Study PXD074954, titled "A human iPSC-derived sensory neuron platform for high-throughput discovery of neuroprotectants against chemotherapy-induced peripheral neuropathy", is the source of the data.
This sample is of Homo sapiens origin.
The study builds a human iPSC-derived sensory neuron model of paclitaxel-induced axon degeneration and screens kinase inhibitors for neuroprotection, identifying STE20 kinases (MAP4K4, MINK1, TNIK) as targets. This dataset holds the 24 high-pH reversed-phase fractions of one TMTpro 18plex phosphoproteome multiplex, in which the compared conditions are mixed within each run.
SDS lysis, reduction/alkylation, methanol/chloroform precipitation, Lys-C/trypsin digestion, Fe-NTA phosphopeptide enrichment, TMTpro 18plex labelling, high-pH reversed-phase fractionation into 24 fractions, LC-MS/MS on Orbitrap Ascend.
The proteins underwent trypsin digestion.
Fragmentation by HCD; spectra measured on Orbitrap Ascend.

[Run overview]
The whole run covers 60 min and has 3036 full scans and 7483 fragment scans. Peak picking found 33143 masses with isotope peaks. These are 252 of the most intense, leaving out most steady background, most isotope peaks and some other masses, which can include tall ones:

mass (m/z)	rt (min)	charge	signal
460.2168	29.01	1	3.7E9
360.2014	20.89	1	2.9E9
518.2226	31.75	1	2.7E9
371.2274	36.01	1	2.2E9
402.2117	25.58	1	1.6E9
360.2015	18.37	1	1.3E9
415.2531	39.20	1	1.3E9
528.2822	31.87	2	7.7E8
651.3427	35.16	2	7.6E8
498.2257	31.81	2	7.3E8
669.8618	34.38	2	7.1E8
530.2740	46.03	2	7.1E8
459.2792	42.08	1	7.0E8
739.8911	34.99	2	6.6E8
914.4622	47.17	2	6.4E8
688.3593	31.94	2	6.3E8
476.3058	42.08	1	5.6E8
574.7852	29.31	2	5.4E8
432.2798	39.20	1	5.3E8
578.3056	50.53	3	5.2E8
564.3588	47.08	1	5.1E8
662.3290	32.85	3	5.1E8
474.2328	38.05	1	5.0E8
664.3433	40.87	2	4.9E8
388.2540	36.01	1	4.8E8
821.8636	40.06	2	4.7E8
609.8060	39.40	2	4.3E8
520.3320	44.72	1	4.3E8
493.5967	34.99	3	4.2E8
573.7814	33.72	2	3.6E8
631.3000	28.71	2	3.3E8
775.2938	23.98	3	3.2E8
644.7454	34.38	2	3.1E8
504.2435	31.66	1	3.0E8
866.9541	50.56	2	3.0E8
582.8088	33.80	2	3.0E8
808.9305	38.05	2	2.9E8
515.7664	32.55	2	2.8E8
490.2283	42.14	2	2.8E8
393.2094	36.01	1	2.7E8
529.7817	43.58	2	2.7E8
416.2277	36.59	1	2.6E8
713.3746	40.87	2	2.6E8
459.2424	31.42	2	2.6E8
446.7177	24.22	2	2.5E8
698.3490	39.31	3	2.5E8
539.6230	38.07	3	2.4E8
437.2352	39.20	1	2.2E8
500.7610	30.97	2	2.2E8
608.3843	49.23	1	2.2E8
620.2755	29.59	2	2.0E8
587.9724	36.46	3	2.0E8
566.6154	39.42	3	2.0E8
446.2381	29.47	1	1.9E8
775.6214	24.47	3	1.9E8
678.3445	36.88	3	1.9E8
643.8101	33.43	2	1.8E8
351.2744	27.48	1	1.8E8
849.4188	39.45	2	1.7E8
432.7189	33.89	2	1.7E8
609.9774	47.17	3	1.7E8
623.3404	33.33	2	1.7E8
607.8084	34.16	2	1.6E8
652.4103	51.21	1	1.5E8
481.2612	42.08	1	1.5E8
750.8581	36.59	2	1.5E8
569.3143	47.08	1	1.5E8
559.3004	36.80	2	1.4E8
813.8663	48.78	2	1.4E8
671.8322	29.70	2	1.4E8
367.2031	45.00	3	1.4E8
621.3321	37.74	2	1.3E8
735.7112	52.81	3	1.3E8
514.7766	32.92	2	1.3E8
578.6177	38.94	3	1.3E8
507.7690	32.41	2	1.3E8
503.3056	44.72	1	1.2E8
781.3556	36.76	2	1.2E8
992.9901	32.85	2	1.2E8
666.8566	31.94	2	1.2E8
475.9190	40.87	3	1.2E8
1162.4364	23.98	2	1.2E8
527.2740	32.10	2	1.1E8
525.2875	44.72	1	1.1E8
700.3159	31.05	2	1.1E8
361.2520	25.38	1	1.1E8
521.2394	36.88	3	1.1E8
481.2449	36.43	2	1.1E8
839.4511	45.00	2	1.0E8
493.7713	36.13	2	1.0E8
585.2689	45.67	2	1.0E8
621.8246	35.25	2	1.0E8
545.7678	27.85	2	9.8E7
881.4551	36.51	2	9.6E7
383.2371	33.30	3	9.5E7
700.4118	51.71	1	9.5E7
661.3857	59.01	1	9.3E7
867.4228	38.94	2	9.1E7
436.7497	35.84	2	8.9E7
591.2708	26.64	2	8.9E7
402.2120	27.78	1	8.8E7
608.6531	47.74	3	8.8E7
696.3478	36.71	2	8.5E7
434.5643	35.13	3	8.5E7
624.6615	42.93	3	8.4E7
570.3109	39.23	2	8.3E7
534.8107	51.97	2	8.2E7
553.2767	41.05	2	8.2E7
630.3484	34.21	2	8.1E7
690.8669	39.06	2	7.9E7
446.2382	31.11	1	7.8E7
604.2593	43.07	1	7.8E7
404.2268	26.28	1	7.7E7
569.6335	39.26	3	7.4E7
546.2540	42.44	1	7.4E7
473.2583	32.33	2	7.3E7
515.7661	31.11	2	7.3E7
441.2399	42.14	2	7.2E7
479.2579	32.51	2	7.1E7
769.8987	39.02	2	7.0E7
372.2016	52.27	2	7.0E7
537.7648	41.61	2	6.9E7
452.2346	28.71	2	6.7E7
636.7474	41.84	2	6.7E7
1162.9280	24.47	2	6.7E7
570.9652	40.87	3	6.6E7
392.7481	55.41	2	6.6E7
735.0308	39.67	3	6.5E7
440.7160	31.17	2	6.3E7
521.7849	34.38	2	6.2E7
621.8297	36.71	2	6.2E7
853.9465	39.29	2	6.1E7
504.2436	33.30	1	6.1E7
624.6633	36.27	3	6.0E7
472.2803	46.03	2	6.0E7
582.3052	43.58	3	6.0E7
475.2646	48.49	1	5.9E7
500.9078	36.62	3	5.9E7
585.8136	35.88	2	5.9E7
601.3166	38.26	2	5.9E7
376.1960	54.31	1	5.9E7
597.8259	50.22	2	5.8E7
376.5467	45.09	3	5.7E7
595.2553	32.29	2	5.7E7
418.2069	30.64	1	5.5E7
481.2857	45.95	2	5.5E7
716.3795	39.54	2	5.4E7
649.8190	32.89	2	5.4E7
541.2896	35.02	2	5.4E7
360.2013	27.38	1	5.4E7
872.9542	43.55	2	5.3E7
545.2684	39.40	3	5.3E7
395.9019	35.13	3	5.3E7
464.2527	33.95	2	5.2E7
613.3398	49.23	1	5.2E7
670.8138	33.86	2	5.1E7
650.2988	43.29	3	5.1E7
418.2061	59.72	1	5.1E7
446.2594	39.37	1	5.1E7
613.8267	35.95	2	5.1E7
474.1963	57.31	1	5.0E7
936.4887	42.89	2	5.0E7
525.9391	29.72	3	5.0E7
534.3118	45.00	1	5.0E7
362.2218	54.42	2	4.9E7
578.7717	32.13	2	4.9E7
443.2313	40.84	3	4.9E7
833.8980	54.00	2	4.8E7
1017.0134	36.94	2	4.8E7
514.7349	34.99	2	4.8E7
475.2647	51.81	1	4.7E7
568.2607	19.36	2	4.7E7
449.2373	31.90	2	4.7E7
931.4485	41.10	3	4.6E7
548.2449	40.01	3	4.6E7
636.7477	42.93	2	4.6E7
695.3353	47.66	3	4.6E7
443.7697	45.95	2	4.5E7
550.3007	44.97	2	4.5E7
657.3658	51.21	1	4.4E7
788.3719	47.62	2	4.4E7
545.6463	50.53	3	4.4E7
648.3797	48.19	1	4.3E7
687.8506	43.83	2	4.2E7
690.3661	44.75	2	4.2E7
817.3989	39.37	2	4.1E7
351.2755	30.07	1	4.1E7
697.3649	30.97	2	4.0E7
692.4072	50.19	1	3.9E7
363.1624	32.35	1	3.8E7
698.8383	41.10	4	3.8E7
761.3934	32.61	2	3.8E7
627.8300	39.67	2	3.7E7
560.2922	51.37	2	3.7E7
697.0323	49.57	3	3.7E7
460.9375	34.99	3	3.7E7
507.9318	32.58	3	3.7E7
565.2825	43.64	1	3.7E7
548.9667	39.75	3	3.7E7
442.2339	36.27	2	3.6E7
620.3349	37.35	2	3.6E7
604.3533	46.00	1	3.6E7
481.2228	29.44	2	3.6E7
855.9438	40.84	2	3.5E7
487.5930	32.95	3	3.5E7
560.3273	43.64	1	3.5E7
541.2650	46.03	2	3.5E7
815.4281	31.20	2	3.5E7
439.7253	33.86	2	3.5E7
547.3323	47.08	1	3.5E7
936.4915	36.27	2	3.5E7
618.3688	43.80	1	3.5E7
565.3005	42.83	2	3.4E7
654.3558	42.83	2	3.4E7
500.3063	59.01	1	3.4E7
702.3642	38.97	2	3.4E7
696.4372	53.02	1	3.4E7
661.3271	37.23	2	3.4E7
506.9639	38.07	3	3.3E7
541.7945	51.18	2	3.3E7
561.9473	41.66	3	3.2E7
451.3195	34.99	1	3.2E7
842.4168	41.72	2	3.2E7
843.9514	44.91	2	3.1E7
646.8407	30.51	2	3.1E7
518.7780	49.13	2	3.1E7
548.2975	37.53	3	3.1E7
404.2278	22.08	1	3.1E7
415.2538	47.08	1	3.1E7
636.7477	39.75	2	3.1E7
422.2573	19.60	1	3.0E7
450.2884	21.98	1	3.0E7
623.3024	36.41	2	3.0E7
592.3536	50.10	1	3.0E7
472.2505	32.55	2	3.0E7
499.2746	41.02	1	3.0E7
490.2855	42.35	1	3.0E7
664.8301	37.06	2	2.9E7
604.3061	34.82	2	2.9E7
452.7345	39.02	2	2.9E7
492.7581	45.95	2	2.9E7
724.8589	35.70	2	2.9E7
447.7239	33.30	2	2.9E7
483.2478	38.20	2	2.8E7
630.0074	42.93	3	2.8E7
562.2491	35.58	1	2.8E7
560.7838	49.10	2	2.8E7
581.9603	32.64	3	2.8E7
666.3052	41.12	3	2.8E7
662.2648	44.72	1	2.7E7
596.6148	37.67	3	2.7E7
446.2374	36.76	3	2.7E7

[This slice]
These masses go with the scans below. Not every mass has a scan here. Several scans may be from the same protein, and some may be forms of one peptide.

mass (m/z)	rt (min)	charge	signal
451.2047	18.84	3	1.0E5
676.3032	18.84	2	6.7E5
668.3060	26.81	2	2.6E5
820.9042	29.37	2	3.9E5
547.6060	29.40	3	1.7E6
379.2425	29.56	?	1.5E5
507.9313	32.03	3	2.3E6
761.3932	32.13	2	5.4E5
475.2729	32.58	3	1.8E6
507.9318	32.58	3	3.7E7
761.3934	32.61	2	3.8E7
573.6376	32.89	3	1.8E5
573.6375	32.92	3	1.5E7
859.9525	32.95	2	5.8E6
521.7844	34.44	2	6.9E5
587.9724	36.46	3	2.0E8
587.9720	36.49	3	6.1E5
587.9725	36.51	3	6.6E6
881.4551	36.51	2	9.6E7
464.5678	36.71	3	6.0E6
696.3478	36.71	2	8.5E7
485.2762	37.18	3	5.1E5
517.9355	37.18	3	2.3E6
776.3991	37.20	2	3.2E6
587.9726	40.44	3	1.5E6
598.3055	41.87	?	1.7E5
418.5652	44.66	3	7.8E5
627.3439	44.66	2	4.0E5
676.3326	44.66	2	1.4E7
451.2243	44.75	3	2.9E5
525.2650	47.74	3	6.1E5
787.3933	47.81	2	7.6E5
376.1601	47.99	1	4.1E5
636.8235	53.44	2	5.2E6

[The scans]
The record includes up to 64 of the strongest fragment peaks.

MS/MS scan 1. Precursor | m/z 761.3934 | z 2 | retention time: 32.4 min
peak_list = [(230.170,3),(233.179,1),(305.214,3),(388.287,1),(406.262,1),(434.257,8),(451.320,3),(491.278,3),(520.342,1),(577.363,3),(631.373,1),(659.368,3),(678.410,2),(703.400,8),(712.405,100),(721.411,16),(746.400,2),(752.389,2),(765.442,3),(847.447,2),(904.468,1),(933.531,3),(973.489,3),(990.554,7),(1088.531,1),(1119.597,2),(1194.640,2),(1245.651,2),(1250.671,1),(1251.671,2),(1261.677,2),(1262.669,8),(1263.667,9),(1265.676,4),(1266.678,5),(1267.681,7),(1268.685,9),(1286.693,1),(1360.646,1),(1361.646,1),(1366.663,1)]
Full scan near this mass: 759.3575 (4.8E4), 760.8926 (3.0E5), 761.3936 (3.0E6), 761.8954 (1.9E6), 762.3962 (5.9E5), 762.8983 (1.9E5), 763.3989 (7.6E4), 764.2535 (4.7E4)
Peak annotations: 451.320: y1, 1088.531: y8, 434.257: b1, 491.278: b2, 659.368: b4, 746.400: b5, 847.447: b6, 904.468: b7, 520.342: y2-H3PO4, 577.363: y3-H3PO4, 678.410: y4-H3PO4, 765.442: y5-H3PO4, 933.531: y7-H3PO4, 990.554: y8-H3PO4, 973.489: b8-H3PO4, 406.262: a1, 631.373: a4, 712.405: precursor-H3PO4^2, 752.389: precursor-H2O^2, 305.214: tag ion
Plausible peptides:
1. (tmtpro)-EGPASTGS(ph)K(tmtpro) (confident)
Protein: Protein FAM171A1 (FAM171A1, Q5VUB5)

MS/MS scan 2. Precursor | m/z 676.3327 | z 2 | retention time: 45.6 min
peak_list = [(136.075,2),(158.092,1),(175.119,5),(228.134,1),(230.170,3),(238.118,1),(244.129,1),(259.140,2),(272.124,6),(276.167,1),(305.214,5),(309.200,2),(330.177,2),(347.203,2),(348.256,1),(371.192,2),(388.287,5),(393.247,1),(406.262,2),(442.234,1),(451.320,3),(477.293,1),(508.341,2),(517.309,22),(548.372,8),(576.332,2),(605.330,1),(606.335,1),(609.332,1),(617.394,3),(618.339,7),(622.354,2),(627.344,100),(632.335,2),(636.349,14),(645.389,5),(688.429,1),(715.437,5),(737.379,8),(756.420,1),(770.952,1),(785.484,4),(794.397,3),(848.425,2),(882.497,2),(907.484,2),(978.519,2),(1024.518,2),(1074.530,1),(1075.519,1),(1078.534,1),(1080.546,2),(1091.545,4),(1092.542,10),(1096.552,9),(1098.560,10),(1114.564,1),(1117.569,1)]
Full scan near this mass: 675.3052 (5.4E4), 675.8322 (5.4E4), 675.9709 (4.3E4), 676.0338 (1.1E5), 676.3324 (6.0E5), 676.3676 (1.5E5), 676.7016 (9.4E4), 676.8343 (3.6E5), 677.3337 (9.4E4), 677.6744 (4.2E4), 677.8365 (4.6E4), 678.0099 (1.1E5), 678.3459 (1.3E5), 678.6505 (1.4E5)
Peak annotations: 175.119: y1, 276.167: y2, 347.203: y3, 517.309: y5, 632.335: y6, 406.262: b1, 158.092: y1-NH3, 259.140: y2-NH3, 330.177: y3-NH3, 848.425: y8-H3PO4, 622.354: b3-H3PO4, 737.379: b4-H3PO4, 794.397: b5-H3PO4, 907.484: b6-H3PO4, 978.519: b7-H3PO4, 627.344: precursor-H3PO4^2, 305.214: tag ion
Plausible peptides:
1. (tmtpro)-TFS(ph)DGLATR (confident)
Protein: Pleckstrin homology-like domain family B member 1 (PHLDB1, Q86UU1)

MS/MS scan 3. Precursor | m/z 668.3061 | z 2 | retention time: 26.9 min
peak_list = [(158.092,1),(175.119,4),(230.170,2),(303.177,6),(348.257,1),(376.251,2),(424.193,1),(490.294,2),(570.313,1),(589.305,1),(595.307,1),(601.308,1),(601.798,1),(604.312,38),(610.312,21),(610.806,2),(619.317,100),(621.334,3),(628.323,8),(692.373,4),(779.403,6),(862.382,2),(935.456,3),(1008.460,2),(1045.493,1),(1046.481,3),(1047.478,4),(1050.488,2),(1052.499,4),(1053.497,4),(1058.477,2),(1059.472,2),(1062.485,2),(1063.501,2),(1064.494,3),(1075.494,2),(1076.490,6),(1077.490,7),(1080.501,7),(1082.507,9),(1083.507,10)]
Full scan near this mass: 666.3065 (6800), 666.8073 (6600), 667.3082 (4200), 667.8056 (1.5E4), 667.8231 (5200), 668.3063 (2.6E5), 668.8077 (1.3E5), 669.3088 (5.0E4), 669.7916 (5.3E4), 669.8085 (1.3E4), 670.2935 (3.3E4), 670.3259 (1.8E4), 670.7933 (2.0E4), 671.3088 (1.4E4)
Peak annotations: 175.119: y1, 303.177: y2, 376.251: b1, 490.294: b2, 621.334: b3, 692.373: b4, 779.403: b5, 158.092: y1-NH3, 862.382: y8-H3PO4, 604.312: b3-NH3, 935.456: b7-H3PO4, 348.257: a1, 619.317: precursor-H3PO4^2
Plausible peptides:
1. (tmtpro)-ANMASSS(ph)QR (likely)
2. (tmtpro)-ANMASS(ph)SQR (unlikely)
Protein: Centrin-2 (CETN2, P41208)

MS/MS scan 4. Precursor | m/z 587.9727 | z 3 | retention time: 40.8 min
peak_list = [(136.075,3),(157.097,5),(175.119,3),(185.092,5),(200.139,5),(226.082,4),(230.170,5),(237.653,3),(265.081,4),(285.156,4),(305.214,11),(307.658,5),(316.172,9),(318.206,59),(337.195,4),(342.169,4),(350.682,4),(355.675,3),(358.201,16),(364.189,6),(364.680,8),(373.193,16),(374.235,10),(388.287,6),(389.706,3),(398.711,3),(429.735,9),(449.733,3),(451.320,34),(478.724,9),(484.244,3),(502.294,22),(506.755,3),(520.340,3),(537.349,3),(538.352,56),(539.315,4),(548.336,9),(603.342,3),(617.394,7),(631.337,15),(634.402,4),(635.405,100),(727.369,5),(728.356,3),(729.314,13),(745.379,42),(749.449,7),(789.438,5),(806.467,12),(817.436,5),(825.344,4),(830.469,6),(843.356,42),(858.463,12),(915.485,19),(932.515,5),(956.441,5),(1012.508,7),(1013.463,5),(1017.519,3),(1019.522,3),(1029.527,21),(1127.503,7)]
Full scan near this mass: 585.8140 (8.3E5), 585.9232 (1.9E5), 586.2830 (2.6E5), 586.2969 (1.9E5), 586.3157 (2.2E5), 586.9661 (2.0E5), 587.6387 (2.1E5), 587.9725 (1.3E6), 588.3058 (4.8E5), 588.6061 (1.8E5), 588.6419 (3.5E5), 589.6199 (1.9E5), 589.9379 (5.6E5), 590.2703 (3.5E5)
Peak annotations: 451.320: y1, 538.352: y2, 635.405: y3, 318.206: y3^2, 749.449: y4, 806.467: y5, 729.314: b3, 843.356: b4, 956.441: b5, 1013.463: b6, 1127.503: b7, 520.340: y2-H2O, 617.394: y3-H2O, 789.438: y5-NH3, 502.294: b2-H3PO4, 631.337: b3-H3PO4, 745.379: b4-H3PO4, 825.344: b4-H2O, 858.463: b5-H3PO4, 915.485: b6-H3PO4, 1029.527: b7-H3PO4, 157.097: int. PS-CO, 185.092: int. PS, 285.156: int. NLG, 305.214: tag ion
Plausible peptides:
1. (tmtpro)-S(ph)QENLGNPSK(tmtpro) (confident)
Protein: Protein FAM234A (FAM234A, Q9H0X4)

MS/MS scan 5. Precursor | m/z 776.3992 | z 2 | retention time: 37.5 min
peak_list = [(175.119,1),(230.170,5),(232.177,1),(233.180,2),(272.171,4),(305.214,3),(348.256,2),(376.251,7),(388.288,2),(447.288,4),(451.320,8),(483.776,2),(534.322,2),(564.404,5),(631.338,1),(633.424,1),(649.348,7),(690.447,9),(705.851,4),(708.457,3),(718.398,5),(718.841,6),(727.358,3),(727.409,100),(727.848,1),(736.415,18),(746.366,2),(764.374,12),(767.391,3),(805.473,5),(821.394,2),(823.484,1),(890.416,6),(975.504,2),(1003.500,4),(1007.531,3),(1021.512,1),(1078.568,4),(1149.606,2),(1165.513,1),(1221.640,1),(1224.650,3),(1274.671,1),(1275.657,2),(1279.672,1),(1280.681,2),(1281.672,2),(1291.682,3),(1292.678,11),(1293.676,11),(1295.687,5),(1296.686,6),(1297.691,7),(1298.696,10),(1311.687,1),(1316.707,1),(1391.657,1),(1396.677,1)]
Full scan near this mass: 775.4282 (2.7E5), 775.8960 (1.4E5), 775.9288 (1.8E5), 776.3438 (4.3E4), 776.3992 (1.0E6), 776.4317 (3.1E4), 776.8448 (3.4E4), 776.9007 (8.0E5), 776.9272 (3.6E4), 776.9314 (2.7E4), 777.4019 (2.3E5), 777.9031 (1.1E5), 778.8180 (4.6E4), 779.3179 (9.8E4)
Peak annotations: 451.320: y1, 564.404: y2, 376.251: b1, 447.288: b2, 534.322: b3, 649.348: b4, 764.374: b5, 821.394: b6, 633.424: y3-H3PO4, 690.447: y4-H3PO4, 805.473: y5-H3PO4, 1007.531: y7-H3PO4, 1078.568: y8-H3PO4, 631.338: b4-H2O, 746.366: b5-H2O, 890.416: b7-H3PO4, 1003.500: b8-H3PO4, 348.256: a1, 727.409: precursor-H3PO4^2, 767.391: precursor-H2O^2, 305.214: tag ion
Plausible peptides:
1. (tmtpro)-AASDDGS(ph)LK(tmtpro) (confident)
Protein: Unconventional myosin-XVIIIa (MYO18A, Q92614)

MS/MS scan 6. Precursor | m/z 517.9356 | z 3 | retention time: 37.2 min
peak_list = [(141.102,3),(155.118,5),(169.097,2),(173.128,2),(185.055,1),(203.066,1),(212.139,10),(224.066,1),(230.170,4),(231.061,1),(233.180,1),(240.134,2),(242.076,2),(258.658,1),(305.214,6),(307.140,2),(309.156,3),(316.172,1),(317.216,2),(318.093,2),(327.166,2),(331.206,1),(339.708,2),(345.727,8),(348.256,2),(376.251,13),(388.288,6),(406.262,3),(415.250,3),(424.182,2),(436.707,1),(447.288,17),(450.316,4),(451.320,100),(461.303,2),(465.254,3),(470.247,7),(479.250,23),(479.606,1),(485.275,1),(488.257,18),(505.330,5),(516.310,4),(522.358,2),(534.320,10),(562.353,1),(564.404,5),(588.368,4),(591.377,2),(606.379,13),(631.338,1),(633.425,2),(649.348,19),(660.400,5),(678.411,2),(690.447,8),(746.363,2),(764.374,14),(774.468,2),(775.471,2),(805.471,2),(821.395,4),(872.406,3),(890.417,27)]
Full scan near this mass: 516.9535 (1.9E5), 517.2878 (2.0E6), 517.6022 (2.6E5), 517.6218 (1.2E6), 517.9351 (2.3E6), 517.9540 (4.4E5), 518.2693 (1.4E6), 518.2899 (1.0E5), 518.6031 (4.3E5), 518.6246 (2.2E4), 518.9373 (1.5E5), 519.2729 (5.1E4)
The same neutral mass as scan 5, in a different charge state and at about the same time. The peaks in common include scan 5's b1, b2, b3, b4, b5, b6, y1 and y2.
Peak annotations: 451.320: y1, 564.404: y2, 376.251: b1, 447.288: b2, 534.320: b3, 649.348: b4, 764.374: b5, 821.395: b6, 633.425: y3-H3PO4, 317.216: y3-H3PO4^2, 690.447: y4-H3PO4, 345.727: y4-H3PO4^2, 805.471: y5-H3PO4, 516.310: b3-H2O, 631.338: b4-H2O, 746.363: b5-H2O, 890.417: b7-H3PO4, 348.256: a1, 485.275: precursor-H3PO4^3, 185.055: int. SD-H2O, 203.066: int. SD, 231.061: int. DD, 318.093: int. SDD, 305.214: tag ion
Plausible peptides:
1. (tmtpro)-AASDDGS(ph)LK(tmtpro) (confident)
Protein: Unconventional myosin-XVIIIa (MYO18A, Q92614)

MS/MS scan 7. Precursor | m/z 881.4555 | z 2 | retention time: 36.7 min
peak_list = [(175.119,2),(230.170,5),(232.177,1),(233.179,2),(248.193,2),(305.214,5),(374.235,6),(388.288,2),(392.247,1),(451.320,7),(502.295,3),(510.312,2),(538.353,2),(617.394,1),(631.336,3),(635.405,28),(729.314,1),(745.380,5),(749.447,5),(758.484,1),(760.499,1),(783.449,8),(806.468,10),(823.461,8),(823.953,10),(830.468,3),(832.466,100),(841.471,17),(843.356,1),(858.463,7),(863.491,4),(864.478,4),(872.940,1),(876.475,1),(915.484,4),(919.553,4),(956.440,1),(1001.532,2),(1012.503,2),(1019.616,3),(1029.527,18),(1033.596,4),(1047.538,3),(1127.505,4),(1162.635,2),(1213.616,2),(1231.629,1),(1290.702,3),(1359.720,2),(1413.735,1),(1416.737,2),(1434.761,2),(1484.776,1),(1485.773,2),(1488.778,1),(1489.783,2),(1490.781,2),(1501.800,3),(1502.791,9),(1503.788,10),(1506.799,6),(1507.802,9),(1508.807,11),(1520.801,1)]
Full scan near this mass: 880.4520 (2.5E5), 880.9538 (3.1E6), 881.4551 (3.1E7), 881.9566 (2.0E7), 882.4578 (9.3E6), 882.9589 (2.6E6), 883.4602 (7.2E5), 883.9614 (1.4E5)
Same neutral mass as scan 4, in a different charge state, but 4 min earlier. Recurring here: scan 4's b4, b5, b7, y1, y2, y3, y4 and y5.
Peak annotations: 451.320: y1, 538.353: y2, 635.405: y3, 749.447: y4, 806.468: y5, 919.553: y6, 1033.596: y7, 1162.635: y8, 1290.702: y9, 729.314: b3, 843.356: b4, 956.440: b5, 1127.505: b7, 617.394: y3-H2O, 502.295: b2-H3PO4, 631.336: b3-H3PO4, 745.380: b4-H3PO4, 858.463: b5-H3PO4, 915.484: b6-H3PO4, 1029.527: b7-H3PO4, 1213.616: b9-H3PO4, 832.466: precursor-H3PO4^2, 872.940: precursor-NH3^2, 305.214: tag ion
Plausible peptides:
1. (tmtpro)-S(ph)QENLGNPSK(tmtpro) (confident)
Protein: Protein FAM234A (FAM234A, Q9H0X4)

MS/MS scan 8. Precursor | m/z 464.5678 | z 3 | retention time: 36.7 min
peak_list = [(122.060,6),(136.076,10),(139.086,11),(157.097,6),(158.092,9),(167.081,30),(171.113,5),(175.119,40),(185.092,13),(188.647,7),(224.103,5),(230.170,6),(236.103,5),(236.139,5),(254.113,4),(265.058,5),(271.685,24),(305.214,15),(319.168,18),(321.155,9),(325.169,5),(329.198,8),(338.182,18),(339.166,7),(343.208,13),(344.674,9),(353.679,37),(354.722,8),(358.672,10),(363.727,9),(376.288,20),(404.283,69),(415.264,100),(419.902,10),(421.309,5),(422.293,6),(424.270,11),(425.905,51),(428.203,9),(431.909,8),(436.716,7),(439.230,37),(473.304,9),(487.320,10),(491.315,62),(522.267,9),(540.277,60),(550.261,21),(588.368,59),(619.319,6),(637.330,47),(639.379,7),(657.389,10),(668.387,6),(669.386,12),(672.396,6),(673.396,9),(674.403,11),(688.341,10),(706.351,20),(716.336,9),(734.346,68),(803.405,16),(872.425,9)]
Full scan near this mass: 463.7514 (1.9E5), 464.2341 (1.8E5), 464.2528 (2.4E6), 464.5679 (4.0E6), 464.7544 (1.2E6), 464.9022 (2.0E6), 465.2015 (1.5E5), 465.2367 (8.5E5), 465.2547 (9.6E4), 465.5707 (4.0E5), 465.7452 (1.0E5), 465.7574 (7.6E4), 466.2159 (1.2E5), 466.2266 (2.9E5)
Peak annotations: 175.119: y1, 338.182: y2, 439.230: y3, 540.277: y4, 637.330: y5, 319.168: y5^2, 404.283: b1, 491.315: b2, 588.368: b3, 158.092: y1-NH3, 321.155: y2-NH3, 522.267: y4-H2O, 619.319: y5-H2O, 706.351: y6-H3PO4, 353.679: y6-H3PO4^2, 803.405: y7-H3PO4, 473.304: b2-H2O, 657.389: b4-H3PO4, 376.288: a1, 431.909: precursor-H3PO4^3, 157.097: int. SP-CO, 167.081: int. SP-H2O, 185.092: int. SP, 265.058: int. PS(ph), 136.076: imm. Y, 305.214: tag ion
Plausible peptides:
1. (tmtpro)-VSPS(ph)PTTYR (confident)
Protein: Breakpoint cluster region protein (BCR, P11274)

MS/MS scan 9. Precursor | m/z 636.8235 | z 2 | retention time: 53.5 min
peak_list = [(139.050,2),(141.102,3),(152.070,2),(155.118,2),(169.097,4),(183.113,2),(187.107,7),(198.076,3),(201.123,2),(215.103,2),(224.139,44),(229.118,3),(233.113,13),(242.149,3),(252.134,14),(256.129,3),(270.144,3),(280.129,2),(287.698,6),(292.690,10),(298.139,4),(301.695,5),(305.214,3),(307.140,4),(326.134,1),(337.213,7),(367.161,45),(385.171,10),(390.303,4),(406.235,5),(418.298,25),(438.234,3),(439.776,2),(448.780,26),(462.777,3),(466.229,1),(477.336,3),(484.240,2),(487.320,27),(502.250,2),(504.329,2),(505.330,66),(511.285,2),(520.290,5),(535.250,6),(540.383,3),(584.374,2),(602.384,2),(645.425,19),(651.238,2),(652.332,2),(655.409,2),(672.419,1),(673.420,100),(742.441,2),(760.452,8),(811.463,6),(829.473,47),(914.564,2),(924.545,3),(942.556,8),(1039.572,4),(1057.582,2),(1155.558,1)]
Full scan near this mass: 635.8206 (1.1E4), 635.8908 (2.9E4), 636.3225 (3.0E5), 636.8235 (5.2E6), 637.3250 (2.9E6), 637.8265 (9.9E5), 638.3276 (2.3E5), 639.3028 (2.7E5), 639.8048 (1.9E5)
Peak annotations: 233.113: y2, 418.298: b1, 505.330: b2, 602.384: b3, 673.420: b4, 760.452: b5, 1155.558: b8, 215.103: y2-H2O, 502.250: y5-H3PO4, 487.320: b2-H2O, 584.374: b3-H2O, 655.409: b4-H2O, 742.441: b5-H2O, 829.473: b6-H3PO4, 942.556: b7-H3PO4, 1057.582: b8-H3PO4, 390.303: a1, 477.336: a2, 645.425: a4, 141.102: int. PA-CO, 169.097: int. PA, 201.123: int. LD-CO, 229.118: int. LD, 256.129: int. SPA, 651.238: int. PASS(ph)LD, 305.214: tag ion
Plausible peptides:
1. (tmtpro)-LSPASS(ph)LDV (confident)
Protein: Echinoderm microtubule-associated protein-like 3 (EML3, Q32P44)

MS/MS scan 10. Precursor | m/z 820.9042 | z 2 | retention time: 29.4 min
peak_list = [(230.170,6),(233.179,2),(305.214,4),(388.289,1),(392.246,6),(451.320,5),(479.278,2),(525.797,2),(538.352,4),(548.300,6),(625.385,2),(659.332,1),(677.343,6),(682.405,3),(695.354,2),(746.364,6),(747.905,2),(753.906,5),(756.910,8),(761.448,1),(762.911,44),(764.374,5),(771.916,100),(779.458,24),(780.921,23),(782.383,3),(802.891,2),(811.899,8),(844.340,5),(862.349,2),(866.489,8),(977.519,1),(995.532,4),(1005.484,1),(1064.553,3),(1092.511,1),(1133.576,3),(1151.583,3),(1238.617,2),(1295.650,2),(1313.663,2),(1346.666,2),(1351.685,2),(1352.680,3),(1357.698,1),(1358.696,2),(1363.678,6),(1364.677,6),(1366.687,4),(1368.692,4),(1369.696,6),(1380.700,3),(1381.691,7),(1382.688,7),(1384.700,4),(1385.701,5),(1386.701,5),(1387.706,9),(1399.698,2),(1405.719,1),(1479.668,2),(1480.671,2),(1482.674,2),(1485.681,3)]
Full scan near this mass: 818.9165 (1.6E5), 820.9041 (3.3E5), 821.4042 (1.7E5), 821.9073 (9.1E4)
Peak annotations: 451.320: y1, 538.352: y2, 625.385: y3, 682.405: y4, 779.458: y5, 866.489: y6, 995.532: y7, 392.246: b1, 479.278: b2, 862.349: b5, 761.448: y5-H2O, 977.519: y7-H2O, 1064.553: y8-H3PO4, 1151.583: y9-H3PO4, 548.300: b3-H3PO4, 677.343: b4-H3PO4, 764.374: b5-H3PO4, 844.340: b5-H2O, 1005.484: b8-H3PO4, 1092.511: b9-H3PO4, 771.916: precursor-H3PO4^2, 811.899: precursor-H2O^2, 305.214: tag ion
Plausible peptides:
1. (tmtpro)-SSS(ph)ESPGSSK(tmtpro) (confident)
Protein: Arginine/serine-rich protein PNISR (PNISR, Q8TF01)

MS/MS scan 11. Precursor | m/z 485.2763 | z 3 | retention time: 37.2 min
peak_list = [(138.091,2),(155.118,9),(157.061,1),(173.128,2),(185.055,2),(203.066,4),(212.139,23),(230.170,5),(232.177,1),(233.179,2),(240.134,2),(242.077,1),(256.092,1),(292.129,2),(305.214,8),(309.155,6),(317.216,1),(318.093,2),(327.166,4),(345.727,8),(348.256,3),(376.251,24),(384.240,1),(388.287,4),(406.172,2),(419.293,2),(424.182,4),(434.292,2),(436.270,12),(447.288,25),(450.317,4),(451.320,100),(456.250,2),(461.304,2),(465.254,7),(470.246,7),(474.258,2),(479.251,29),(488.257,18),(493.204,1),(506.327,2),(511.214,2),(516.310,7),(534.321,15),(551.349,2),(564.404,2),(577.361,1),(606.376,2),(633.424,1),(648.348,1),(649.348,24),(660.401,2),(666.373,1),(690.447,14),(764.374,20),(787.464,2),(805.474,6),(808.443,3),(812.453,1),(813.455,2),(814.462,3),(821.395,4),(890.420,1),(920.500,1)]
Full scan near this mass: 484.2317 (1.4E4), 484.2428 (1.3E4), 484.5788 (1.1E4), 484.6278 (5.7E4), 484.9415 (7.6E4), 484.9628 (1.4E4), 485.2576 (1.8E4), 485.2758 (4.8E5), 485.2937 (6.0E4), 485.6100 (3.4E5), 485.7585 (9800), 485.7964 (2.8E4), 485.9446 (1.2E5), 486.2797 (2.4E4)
Against scan 5, the neutral mass is about 97.98 Da lighter. The peaks in common include that scan's b1, b2, b3, b4, b5, b6, y1 and y2.
Peak annotations: 451.320: y1, 564.404: y2, 633.424: y3, 317.216: y3^2, 690.447: y4, 345.727: y4^2, 805.474: y5, 920.500: y6, 376.251: b1, 447.288: b2, 534.321: b3, 649.348: b4, 764.374: b5, 821.395: b6, 890.420: b7, 434.292: y1-NH3, 787.464: y5-H2O, 516.310: b3-H2O, 348.256: a1, 419.293: a2, 506.327: a3, 185.055: int. SD-H2O, 203.066: int. SD, 240.134: int. GS(-h2o)L, 242.077: int. DGS(-h2o), 318.093: int. SDD, 305.214: tag ion
Plausible peptides:
1. (tmtpro)-AASDDGS(-h2o)LK(tmtpro) (probable)
Protein: Unconventional myosin-XVIIIa (MYO18A, Q92614)

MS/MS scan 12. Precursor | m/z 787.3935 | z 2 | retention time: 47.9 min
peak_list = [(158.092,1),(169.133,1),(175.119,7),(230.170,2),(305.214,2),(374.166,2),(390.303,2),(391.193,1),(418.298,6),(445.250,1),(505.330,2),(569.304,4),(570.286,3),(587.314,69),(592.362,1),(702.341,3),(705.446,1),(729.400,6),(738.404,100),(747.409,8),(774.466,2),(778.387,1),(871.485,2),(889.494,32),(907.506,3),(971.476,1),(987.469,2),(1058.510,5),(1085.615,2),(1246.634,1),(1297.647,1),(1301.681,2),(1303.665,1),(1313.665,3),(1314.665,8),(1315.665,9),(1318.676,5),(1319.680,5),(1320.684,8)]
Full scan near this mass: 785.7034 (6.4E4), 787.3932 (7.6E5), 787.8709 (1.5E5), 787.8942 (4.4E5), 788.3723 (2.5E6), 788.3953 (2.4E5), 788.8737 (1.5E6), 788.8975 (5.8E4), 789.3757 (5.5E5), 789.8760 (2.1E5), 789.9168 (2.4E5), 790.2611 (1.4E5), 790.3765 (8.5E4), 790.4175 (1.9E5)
Peak annotations: 175.119: y1, 391.193: y3, 587.314: y5, 702.341: y6, 418.298: b1, 505.330: b2, 592.362: b3, 705.446: b4, 987.469: b6, 158.092: y1-NH3, 374.166: y3-NH3, 569.304: y5-H2O, 570.286: y5-NH3, 971.476: y9-H3PO4, 1058.510: y10-H3PO4, 774.466: b5-H3PO4, 889.494: b6-H3PO4, 1085.615: b8-H3PO4, 1301.681: b10-H3PO4, 390.303: a1, 738.404: precursor-H3PO4^2, 778.387: precursor-H2O^2, 305.214: tag ion
Plausible peptides:
1. (tmtpro)-LSSLS(ph)DPVSER (confident)
Protein: Sorbin and SH3 domain-containing protein 1 (SORBS1, Q9BX66)

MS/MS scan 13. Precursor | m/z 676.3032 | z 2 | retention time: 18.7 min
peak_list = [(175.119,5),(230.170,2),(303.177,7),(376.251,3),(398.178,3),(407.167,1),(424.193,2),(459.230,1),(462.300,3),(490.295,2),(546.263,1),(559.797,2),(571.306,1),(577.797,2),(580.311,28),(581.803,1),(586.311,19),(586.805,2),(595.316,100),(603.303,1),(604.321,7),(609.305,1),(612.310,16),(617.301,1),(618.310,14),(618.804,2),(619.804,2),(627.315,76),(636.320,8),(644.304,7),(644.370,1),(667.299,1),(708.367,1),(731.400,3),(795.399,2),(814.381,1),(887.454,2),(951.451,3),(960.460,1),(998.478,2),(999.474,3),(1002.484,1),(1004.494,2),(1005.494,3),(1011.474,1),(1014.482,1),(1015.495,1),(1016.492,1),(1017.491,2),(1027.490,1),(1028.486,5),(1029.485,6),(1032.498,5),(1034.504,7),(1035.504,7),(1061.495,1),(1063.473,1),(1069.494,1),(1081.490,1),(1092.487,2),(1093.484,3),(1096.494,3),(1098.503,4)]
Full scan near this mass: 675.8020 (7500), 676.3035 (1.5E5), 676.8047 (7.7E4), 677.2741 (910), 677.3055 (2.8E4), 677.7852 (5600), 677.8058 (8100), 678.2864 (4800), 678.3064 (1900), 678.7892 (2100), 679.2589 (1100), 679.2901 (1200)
Peak annotations: 175.119: y1, 303.177: y2, 376.251: b1, 490.295: b2, 708.367: b4, 795.399: b5, 459.230: y4-H3PO4, 546.263: y5-H3PO4, 617.301: y6-H3PO4, 644.370: b4-CH4SO, 731.400: b5-CH4SO, 951.451: b7-H3PO4, 462.300: a2, 627.315: precursor-H3PO4^2, 644.304: precursor-CH4SO^2, 667.299: precursor-H2O^2
Plausible peptides:
1. (tmtpro)-ANM(ox)ASSS(ph)QR (possible)
2. (tmtpro)-ANM(ox)ASS(ph)SQR (possible)
Protein: Centrin-2 (CETN2, P41208)

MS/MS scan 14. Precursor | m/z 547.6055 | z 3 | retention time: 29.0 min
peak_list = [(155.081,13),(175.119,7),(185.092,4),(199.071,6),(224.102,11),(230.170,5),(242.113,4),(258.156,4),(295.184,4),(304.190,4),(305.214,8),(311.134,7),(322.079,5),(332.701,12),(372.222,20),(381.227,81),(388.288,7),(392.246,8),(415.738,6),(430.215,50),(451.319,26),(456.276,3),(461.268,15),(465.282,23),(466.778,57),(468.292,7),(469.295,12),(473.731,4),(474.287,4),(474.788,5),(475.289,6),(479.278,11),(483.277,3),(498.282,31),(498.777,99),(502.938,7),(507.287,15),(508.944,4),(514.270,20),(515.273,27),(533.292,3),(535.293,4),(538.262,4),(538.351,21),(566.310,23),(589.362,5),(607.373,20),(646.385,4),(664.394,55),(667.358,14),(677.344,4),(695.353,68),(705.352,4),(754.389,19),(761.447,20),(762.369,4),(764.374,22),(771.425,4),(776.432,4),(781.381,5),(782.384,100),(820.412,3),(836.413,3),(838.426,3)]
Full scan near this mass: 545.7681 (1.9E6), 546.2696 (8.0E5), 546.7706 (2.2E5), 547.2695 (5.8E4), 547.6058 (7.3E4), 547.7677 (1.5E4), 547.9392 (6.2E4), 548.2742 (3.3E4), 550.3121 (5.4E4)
Same neutral mass as scan 10, at another charge and at about the same time. A modification may sit on another residue here, which would move the fragments between the two sites. Shared peaks include scan 10's b1, b2, y1 and y2.
Peak annotations: 451.319: y1, 538.351: y2, 705.352: y3, 762.369: y4, 430.215: y5^2, 473.731: y6^2, 392.246: b1, 479.278: b2, 566.310: b3, 695.353: b4, 782.384: b5, 607.373: y3-H3PO4, 304.190: y3-H3PO4^2, 664.394: y4-H3PO4, 332.701: y4-H3PO4^2, 761.447: y5-H3PO4, 381.227: y5-H3PO4^2, 461.268: b2-H2O, 677.344: b4-H2O, 764.374: b5-H2O, 667.358: a4, 754.389: a5, 155.081: int. PG, 185.092: int. SP, 224.102: int. SPG-H2O, 242.113: int. SPG, 322.079: int. PGS(ph), 305.214: tag ion
Plausible peptides:
1. (tmtpro)-SSSESPGS(ph)SK(tmtpro) (probable)
Protein: Arginine/serine-rich protein PNISR (PNISR, Q8TF01)

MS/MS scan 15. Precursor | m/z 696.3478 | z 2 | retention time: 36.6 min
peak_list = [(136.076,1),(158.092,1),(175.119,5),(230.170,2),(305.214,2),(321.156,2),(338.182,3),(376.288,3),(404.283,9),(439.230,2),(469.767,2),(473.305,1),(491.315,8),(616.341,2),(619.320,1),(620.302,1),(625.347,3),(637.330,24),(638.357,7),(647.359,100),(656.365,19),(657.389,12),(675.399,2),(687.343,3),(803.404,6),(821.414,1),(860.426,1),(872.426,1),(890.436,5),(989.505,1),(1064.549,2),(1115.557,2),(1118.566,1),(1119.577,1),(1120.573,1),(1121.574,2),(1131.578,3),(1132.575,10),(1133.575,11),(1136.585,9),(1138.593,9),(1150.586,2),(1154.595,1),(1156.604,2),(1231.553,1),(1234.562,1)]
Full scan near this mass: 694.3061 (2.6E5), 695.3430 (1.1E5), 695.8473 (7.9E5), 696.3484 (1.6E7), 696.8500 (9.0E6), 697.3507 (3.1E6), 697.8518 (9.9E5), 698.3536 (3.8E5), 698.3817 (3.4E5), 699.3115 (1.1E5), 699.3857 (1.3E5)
The same neutral mass as scan 8, at another charge and at about the same time. Recurring here: that scan's b1, b2, y1, y2, y3 and y5.
Peak annotations: 175.119: y1, 338.182: y2, 439.230: y3, 637.330: y5, 404.283: b1, 491.315: b2, 158.092: y1-NH3, 321.156: y2-NH3, 619.320: y5-H2O, 620.302: y5-NH3, 803.404: y7-H3PO4, 890.436: y8-H3PO4, 473.305: b2-H2O, 657.389: b4-H3PO4, 376.288: a1, 647.359: precursor-H3PO4^2, 687.343: precursor-H2O^2, 136.076: imm. Y, 305.214: tag ion
Plausible peptides:
1. (tmtpro)-VSPS(ph)PTTYR (probable)
Protein: Breakpoint cluster region protein (BCR, P11274)

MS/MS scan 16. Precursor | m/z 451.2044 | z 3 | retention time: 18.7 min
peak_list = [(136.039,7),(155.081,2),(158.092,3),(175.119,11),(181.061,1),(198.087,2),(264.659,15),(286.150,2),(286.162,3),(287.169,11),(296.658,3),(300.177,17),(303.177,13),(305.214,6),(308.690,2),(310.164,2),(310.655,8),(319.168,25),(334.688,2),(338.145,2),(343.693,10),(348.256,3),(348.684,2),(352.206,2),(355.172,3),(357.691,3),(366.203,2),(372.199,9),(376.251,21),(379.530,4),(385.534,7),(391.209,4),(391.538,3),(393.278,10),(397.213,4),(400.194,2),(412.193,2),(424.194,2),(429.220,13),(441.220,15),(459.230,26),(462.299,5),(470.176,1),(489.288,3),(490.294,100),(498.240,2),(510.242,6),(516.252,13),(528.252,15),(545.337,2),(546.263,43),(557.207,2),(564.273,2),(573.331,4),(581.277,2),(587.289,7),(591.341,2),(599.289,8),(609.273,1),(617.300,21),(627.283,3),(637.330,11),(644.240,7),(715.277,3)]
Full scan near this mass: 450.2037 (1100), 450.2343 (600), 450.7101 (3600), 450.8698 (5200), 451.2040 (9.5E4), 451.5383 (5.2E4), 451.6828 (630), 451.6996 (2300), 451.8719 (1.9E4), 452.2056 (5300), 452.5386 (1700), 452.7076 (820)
Peak annotations: 175.119: y1, 303.177: y2, 470.176: y3, 557.207: y4, 644.240: y5, 715.277: y6, 376.251: b1, 490.294: b2, 637.330: b3, 158.092: y1-NH3, 286.150: y2-NH3, 372.199: y3-H3PO4, 459.230: y4-H3PO4, 546.263: y5-H3PO4, 617.300: y6-H3PO4, 573.331: b3-CH4SO, 348.256: a1, 462.299: a2, 305.214: tag ion
Plausible peptides:
1. (tmtpro)-ANM(ox)ASSS(ph)QR (confident)
Protein: Centrin-2 (CETN2, P41208)

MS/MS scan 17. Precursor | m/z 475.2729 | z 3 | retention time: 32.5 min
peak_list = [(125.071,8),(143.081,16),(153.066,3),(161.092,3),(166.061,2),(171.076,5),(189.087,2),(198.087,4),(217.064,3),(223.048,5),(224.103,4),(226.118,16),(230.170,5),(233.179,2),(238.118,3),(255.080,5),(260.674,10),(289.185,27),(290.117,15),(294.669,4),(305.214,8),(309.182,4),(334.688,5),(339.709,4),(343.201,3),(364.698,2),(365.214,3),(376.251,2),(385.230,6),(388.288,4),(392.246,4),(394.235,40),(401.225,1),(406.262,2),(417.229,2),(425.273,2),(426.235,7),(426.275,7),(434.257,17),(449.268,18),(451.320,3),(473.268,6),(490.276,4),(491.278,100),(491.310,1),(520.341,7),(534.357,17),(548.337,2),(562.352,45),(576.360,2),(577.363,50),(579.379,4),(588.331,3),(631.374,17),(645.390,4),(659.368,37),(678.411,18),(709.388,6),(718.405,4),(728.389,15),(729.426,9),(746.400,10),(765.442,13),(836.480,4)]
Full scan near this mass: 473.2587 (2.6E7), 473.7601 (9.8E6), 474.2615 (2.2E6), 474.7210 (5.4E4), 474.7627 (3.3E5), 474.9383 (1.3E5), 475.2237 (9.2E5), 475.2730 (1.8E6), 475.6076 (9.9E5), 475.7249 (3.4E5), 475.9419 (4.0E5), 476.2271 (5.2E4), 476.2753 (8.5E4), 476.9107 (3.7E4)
Against scan 1, the neutral mass is about 97.98 Da lighter. Shared peaks include scan 1's b1, b2, b4, b5 and y1.
Peak annotations: 451.320: y1, 520.341: y2, 260.674: y2^2, 577.363: y3, 289.185: y3^2, 678.411: y4, 339.709: y4^2, 765.442: y5, 836.480: y6, 434.257: b1, 491.278: b2, 588.331: b3, 659.368: b4, 746.400: b5, 473.268: b2-H2O, 728.389: b5-H2O, 406.262: a1, 631.374: a4, 718.405: a5, 161.092: int. ST-CO, 171.076: int. ST-H2O, 189.087: int. ST, 226.118: int. GPA, 305.214: tag ion
Plausible peptides:
1. (tmtpro)-EGPASTGS(-h2o)K(tmtpro) (probable)
Protein: Protein FAM171A1 (FAM171A1, Q5VUB5)

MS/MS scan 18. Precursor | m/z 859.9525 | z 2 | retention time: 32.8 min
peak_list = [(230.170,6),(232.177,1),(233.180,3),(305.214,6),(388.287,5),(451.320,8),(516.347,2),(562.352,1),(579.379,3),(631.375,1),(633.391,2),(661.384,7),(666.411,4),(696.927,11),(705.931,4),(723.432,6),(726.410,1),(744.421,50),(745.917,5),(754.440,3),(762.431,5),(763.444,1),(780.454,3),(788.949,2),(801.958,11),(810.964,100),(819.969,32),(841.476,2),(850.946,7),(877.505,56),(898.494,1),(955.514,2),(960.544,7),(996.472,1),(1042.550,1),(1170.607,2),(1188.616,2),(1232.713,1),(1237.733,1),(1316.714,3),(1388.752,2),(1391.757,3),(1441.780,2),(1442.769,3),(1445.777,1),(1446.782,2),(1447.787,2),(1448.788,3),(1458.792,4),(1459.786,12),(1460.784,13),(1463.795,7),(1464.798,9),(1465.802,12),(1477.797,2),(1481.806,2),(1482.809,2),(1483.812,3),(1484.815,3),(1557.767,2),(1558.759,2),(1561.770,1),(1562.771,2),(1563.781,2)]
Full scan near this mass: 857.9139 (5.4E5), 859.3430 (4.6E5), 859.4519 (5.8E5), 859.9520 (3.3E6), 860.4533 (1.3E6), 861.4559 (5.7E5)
Peak annotations: 451.320: y1, 579.379: y2, 666.411: y3, 723.432: y4, 780.454: y5, 877.505: y6, 745.917: y8^2, 661.384: b3, 996.472: b6, 562.352: y2-NH3, 960.544: y7-H3PO4, 696.927: y8-H3PO4^2, 754.440: y9-H3PO4^2, 744.421: b4-H3PO4, 841.476: b5-H3PO4, 898.494: b6-H3PO4, 955.514: b7-H3PO4, 1042.550: b8-H3PO4, 1170.607: b9-H3PO4, 633.391: a3, 810.964: precursor-H3PO4^2, 850.946: precursor-H2O^2, 305.214: tag ion
Plausible peptides:
1. (ac)-ADK(tmtpro)T(ph)PGGSQK(tmtpro) (confident)
Protein: U2 snRNP-associated SURP motif-containing protein (U2SURP, O15042)

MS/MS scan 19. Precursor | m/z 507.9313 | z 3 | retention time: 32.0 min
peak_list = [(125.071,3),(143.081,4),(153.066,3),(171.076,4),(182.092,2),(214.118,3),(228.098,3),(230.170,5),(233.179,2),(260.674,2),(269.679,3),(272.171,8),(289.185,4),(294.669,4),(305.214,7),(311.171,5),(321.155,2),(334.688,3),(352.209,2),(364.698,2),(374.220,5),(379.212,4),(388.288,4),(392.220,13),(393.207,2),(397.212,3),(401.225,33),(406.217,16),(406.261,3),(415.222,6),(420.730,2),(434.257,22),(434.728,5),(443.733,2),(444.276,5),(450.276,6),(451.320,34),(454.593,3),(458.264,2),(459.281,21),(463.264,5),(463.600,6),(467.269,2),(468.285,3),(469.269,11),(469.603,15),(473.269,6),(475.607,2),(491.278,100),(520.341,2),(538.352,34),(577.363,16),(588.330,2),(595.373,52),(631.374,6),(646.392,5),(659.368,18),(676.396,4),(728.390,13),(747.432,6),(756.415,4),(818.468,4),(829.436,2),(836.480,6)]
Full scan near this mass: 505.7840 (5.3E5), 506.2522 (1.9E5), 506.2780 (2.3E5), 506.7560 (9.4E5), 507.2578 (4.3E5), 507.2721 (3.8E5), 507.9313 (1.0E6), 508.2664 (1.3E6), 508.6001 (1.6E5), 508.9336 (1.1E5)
Same neutral mass as scan 1, at another charge and at about the same time. A modification may sit on another residue here, which would move the fragments between the two sites. The peaks in common include that scan's b1, b2, b4 and y1.
Peak annotations: 451.320: y1, 538.352: y2, 269.679: y2^2, 595.373: y3, 434.257: b1, 491.278: b2, 588.330: b3, 659.368: b4, 520.341: y2-H2O, 260.674: y2-H2O^2, 577.363: y3-H2O, 289.185: y3-H2O^2, 836.480: y6-H3PO4, 467.269: y7-H3PO4^2, 473.269: b2-H2O, 728.390: b5-H3PO4, 829.436: b6-H3PO4, 406.261: a1, 631.374: a4, 305.214: tag ion
Plausible peptides:
1. (tmtpro)-EGPAS(ph)TGSK(tmtpro) (confident)
Protein: Protein FAM171A1 (FAM171A1, Q5VUB5)

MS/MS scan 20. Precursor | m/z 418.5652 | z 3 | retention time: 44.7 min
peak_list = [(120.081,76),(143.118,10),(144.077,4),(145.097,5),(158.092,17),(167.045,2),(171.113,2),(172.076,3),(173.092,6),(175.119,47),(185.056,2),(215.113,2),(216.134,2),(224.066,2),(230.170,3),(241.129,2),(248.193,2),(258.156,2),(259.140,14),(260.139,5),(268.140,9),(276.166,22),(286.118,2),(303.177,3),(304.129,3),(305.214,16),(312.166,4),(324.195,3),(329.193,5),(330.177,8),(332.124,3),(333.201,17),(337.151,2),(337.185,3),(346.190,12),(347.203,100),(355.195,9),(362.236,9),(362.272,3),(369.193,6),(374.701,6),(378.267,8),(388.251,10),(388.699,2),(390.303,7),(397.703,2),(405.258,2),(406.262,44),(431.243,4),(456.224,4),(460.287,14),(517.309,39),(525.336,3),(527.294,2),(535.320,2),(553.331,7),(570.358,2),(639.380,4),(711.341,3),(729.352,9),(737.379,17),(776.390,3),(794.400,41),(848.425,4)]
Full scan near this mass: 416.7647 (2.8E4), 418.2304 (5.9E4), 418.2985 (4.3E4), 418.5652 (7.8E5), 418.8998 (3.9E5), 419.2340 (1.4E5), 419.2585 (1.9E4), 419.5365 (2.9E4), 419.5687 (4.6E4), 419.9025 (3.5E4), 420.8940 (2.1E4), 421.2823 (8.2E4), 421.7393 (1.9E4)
Relative to scan 2, this peptide measures about 97.98 Da lighter. Shared peaks include scan 2's b1, y1, y2, y3 and y5.
Peak annotations: 175.119: y1, 276.166: y2, 347.203: y3, 460.287: y4, 517.309: y5, 848.425: y8, 406.262: b1, 553.331: b2, 737.379: b4, 794.400: b5, 158.092: y1-NH3, 258.156: y2-H2O, 259.140: y2-NH3, 329.193: y3-H2O, 330.177: y3-NH3, 535.320: b2-H2O, 776.390: b5-H2O, 378.267: a1, 525.336: a2, 143.118: int. GL-CO, 145.097: int. AT-CO, 167.045: int. S(-h2o)D-H2O, 171.113: int. GL, 173.092: int. AT, 185.056: int. S(-h2o)D, 332.124: int. FS(-h2o)D, 120.081: imm. F, 305.214: tag ion
Plausible peptides:
1. (tmtpro)-TFS(-h2o)DGLATR (probable)
Protein: Pleckstrin homology-like domain family B member 1 (PHLDB1, Q86UU1)

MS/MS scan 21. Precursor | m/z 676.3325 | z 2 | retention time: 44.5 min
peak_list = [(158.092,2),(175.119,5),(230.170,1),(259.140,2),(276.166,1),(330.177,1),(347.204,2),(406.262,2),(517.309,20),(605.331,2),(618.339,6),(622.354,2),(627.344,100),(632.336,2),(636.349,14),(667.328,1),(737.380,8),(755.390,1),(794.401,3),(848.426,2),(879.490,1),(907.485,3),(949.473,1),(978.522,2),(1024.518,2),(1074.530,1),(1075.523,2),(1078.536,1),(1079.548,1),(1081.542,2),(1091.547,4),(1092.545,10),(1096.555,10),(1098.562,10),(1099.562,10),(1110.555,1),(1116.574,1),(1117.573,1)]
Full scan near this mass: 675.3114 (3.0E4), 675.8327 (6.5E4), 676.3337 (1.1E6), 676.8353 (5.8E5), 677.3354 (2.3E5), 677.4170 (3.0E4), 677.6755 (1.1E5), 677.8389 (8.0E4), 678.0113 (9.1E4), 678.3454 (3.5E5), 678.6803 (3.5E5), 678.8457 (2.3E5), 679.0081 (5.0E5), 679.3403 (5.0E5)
Same precursor as scan 2. The peaks in common include scan 2's b1, y1, y2, y3, y5 and y6.
Peak annotations: 175.119: y1, 276.166: y2, 347.204: y3, 517.309: y5, 632.336: y6, 406.262: b1, 158.092: y1-NH3, 259.140: y2-NH3, 330.177: y3-NH3, 848.426: y8-H3PO4, 622.354: b3-H3PO4, 737.380: b4-H3PO4, 794.401: b5-H3PO4, 907.485: b6-H3PO4, 978.522: b7-H3PO4, 627.344: precursor-H3PO4^2, 667.328: precursor-H2O^2
Plausible peptides:
1. (tmtpro)-TFS(ph)DGLATR (confident)
Protein: Pleckstrin homology-like domain family B member 1 (PHLDB1, Q86UU1)

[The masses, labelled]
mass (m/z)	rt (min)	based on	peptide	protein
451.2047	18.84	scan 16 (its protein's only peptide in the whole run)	(tmtpro)-ANM(ox)ASSS(ph)QR	CETN2 (rests on one peptide)
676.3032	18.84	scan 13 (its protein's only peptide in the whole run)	(tmtpro)-ANM(ox)ASSS(ph)QR (site uncertain)	CETN2 (rests on one peptide)
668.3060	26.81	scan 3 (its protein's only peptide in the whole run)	(tmtpro)-ANMASSS(ph)QR (site uncertain)	CETN2 (rests on one peptide)
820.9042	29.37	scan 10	(tmtpro)-SSS(ph)ESPGSSK(tmtpro)	PNISR
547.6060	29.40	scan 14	(tmtpro)-SSSESPGS(ph)SK(tmtpro)	PNISR
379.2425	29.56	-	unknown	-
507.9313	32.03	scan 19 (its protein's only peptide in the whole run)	(tmtpro)-EGPAS(ph)TGSK(tmtpro)	FAM171A1 (rests on one peptide)
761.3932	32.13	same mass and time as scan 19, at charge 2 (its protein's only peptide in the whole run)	(tmtpro)-EGPAS(ph)TGSK(tmtpro)	FAM171A1 (rests on one peptide)
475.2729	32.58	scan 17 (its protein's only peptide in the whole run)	(tmtpro)-EGPASTGS(-h2o)K(tmtpro)	FAM171A1 (rests on one peptide)
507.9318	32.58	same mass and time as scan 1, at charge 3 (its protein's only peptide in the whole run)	(tmtpro)-EGPASTGS(ph)K(tmtpro)	FAM171A1 (rests on one peptide)
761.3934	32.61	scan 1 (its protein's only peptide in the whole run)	(tmtpro)-EGPASTGS(ph)K(tmtpro)	FAM171A1 (rests on one peptide)
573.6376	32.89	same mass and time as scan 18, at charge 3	(ac)-ADK(tmtpro)T(ph)PGGSQK(tmtpro)	U2SURP
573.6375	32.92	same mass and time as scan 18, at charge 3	(ac)-ADK(tmtpro)T(ph)PGGSQK(tmtpro)	U2SURP
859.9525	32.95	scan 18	(ac)-ADK(tmtpro)T(ph)PGGSQK(tmtpro)	U2SURP
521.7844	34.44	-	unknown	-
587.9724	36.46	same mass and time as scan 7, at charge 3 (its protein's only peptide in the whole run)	(tmtpro)-S(ph)QENLGNPSK(tmtpro)	FAM234A (rests on one peptide)
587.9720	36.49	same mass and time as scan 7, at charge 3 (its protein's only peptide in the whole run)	(tmtpro)-S(ph)QENLGNPSK(tmtpro)	FAM234A (rests on one peptide)
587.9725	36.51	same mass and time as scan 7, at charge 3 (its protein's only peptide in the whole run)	(tmtpro)-S(ph)QENLGNPSK(tmtpro)	FAM234A (rests on one peptide)
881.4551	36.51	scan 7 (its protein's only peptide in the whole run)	(tmtpro)-S(ph)QENLGNPSK(tmtpro)	FAM234A (rests on one peptide)
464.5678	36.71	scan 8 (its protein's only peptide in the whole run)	(tmtpro)-VSPS(ph)PTTYR	BCR (rests on one peptide)
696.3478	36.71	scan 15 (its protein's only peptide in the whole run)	(tmtpro)-VSPS(ph)PTTYR	BCR (rests on one peptide)
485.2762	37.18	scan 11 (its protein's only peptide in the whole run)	(tmtpro)-AASDDGS(-h2o)LK(tmtpro)	MYO18A (rests on one peptide)
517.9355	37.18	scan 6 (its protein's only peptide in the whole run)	(tmtpro)-AASDDGS(ph)LK(tmtpro)	MYO18A (rests on one peptide)
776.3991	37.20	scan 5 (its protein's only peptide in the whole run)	(tmtpro)-AASDDGS(ph)LK(tmtpro)	MYO18A (rests on one peptide)
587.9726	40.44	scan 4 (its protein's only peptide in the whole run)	(tmtpro)-S(ph)QENLGNPSK(tmtpro)	FAM234A (rests on one peptide)
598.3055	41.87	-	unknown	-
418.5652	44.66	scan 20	(tmtpro)-TFS(-h2o)DGLATR	PHLDB1
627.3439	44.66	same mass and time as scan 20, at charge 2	(tmtpro)-TFS(-h2o)DGLATR	PHLDB1
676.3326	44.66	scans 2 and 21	(tmtpro)-TFS(ph)DGLATR	PHLDB1
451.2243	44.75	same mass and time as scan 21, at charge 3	(tmtpro)-TFS(ph)DGLATR	PHLDB1
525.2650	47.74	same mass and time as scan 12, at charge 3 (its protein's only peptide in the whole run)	(tmtpro)-LSSLS(ph)DPVSER	SORBS1 (rests on one peptide)
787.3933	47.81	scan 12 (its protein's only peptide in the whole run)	(tmtpro)-LSSLS(ph)DPVSER	SORBS1 (rests on one peptide)
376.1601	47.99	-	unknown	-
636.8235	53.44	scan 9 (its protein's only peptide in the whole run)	(tmtpro)-LSPASS(ph)LDV	EML3 (rests on one peptide)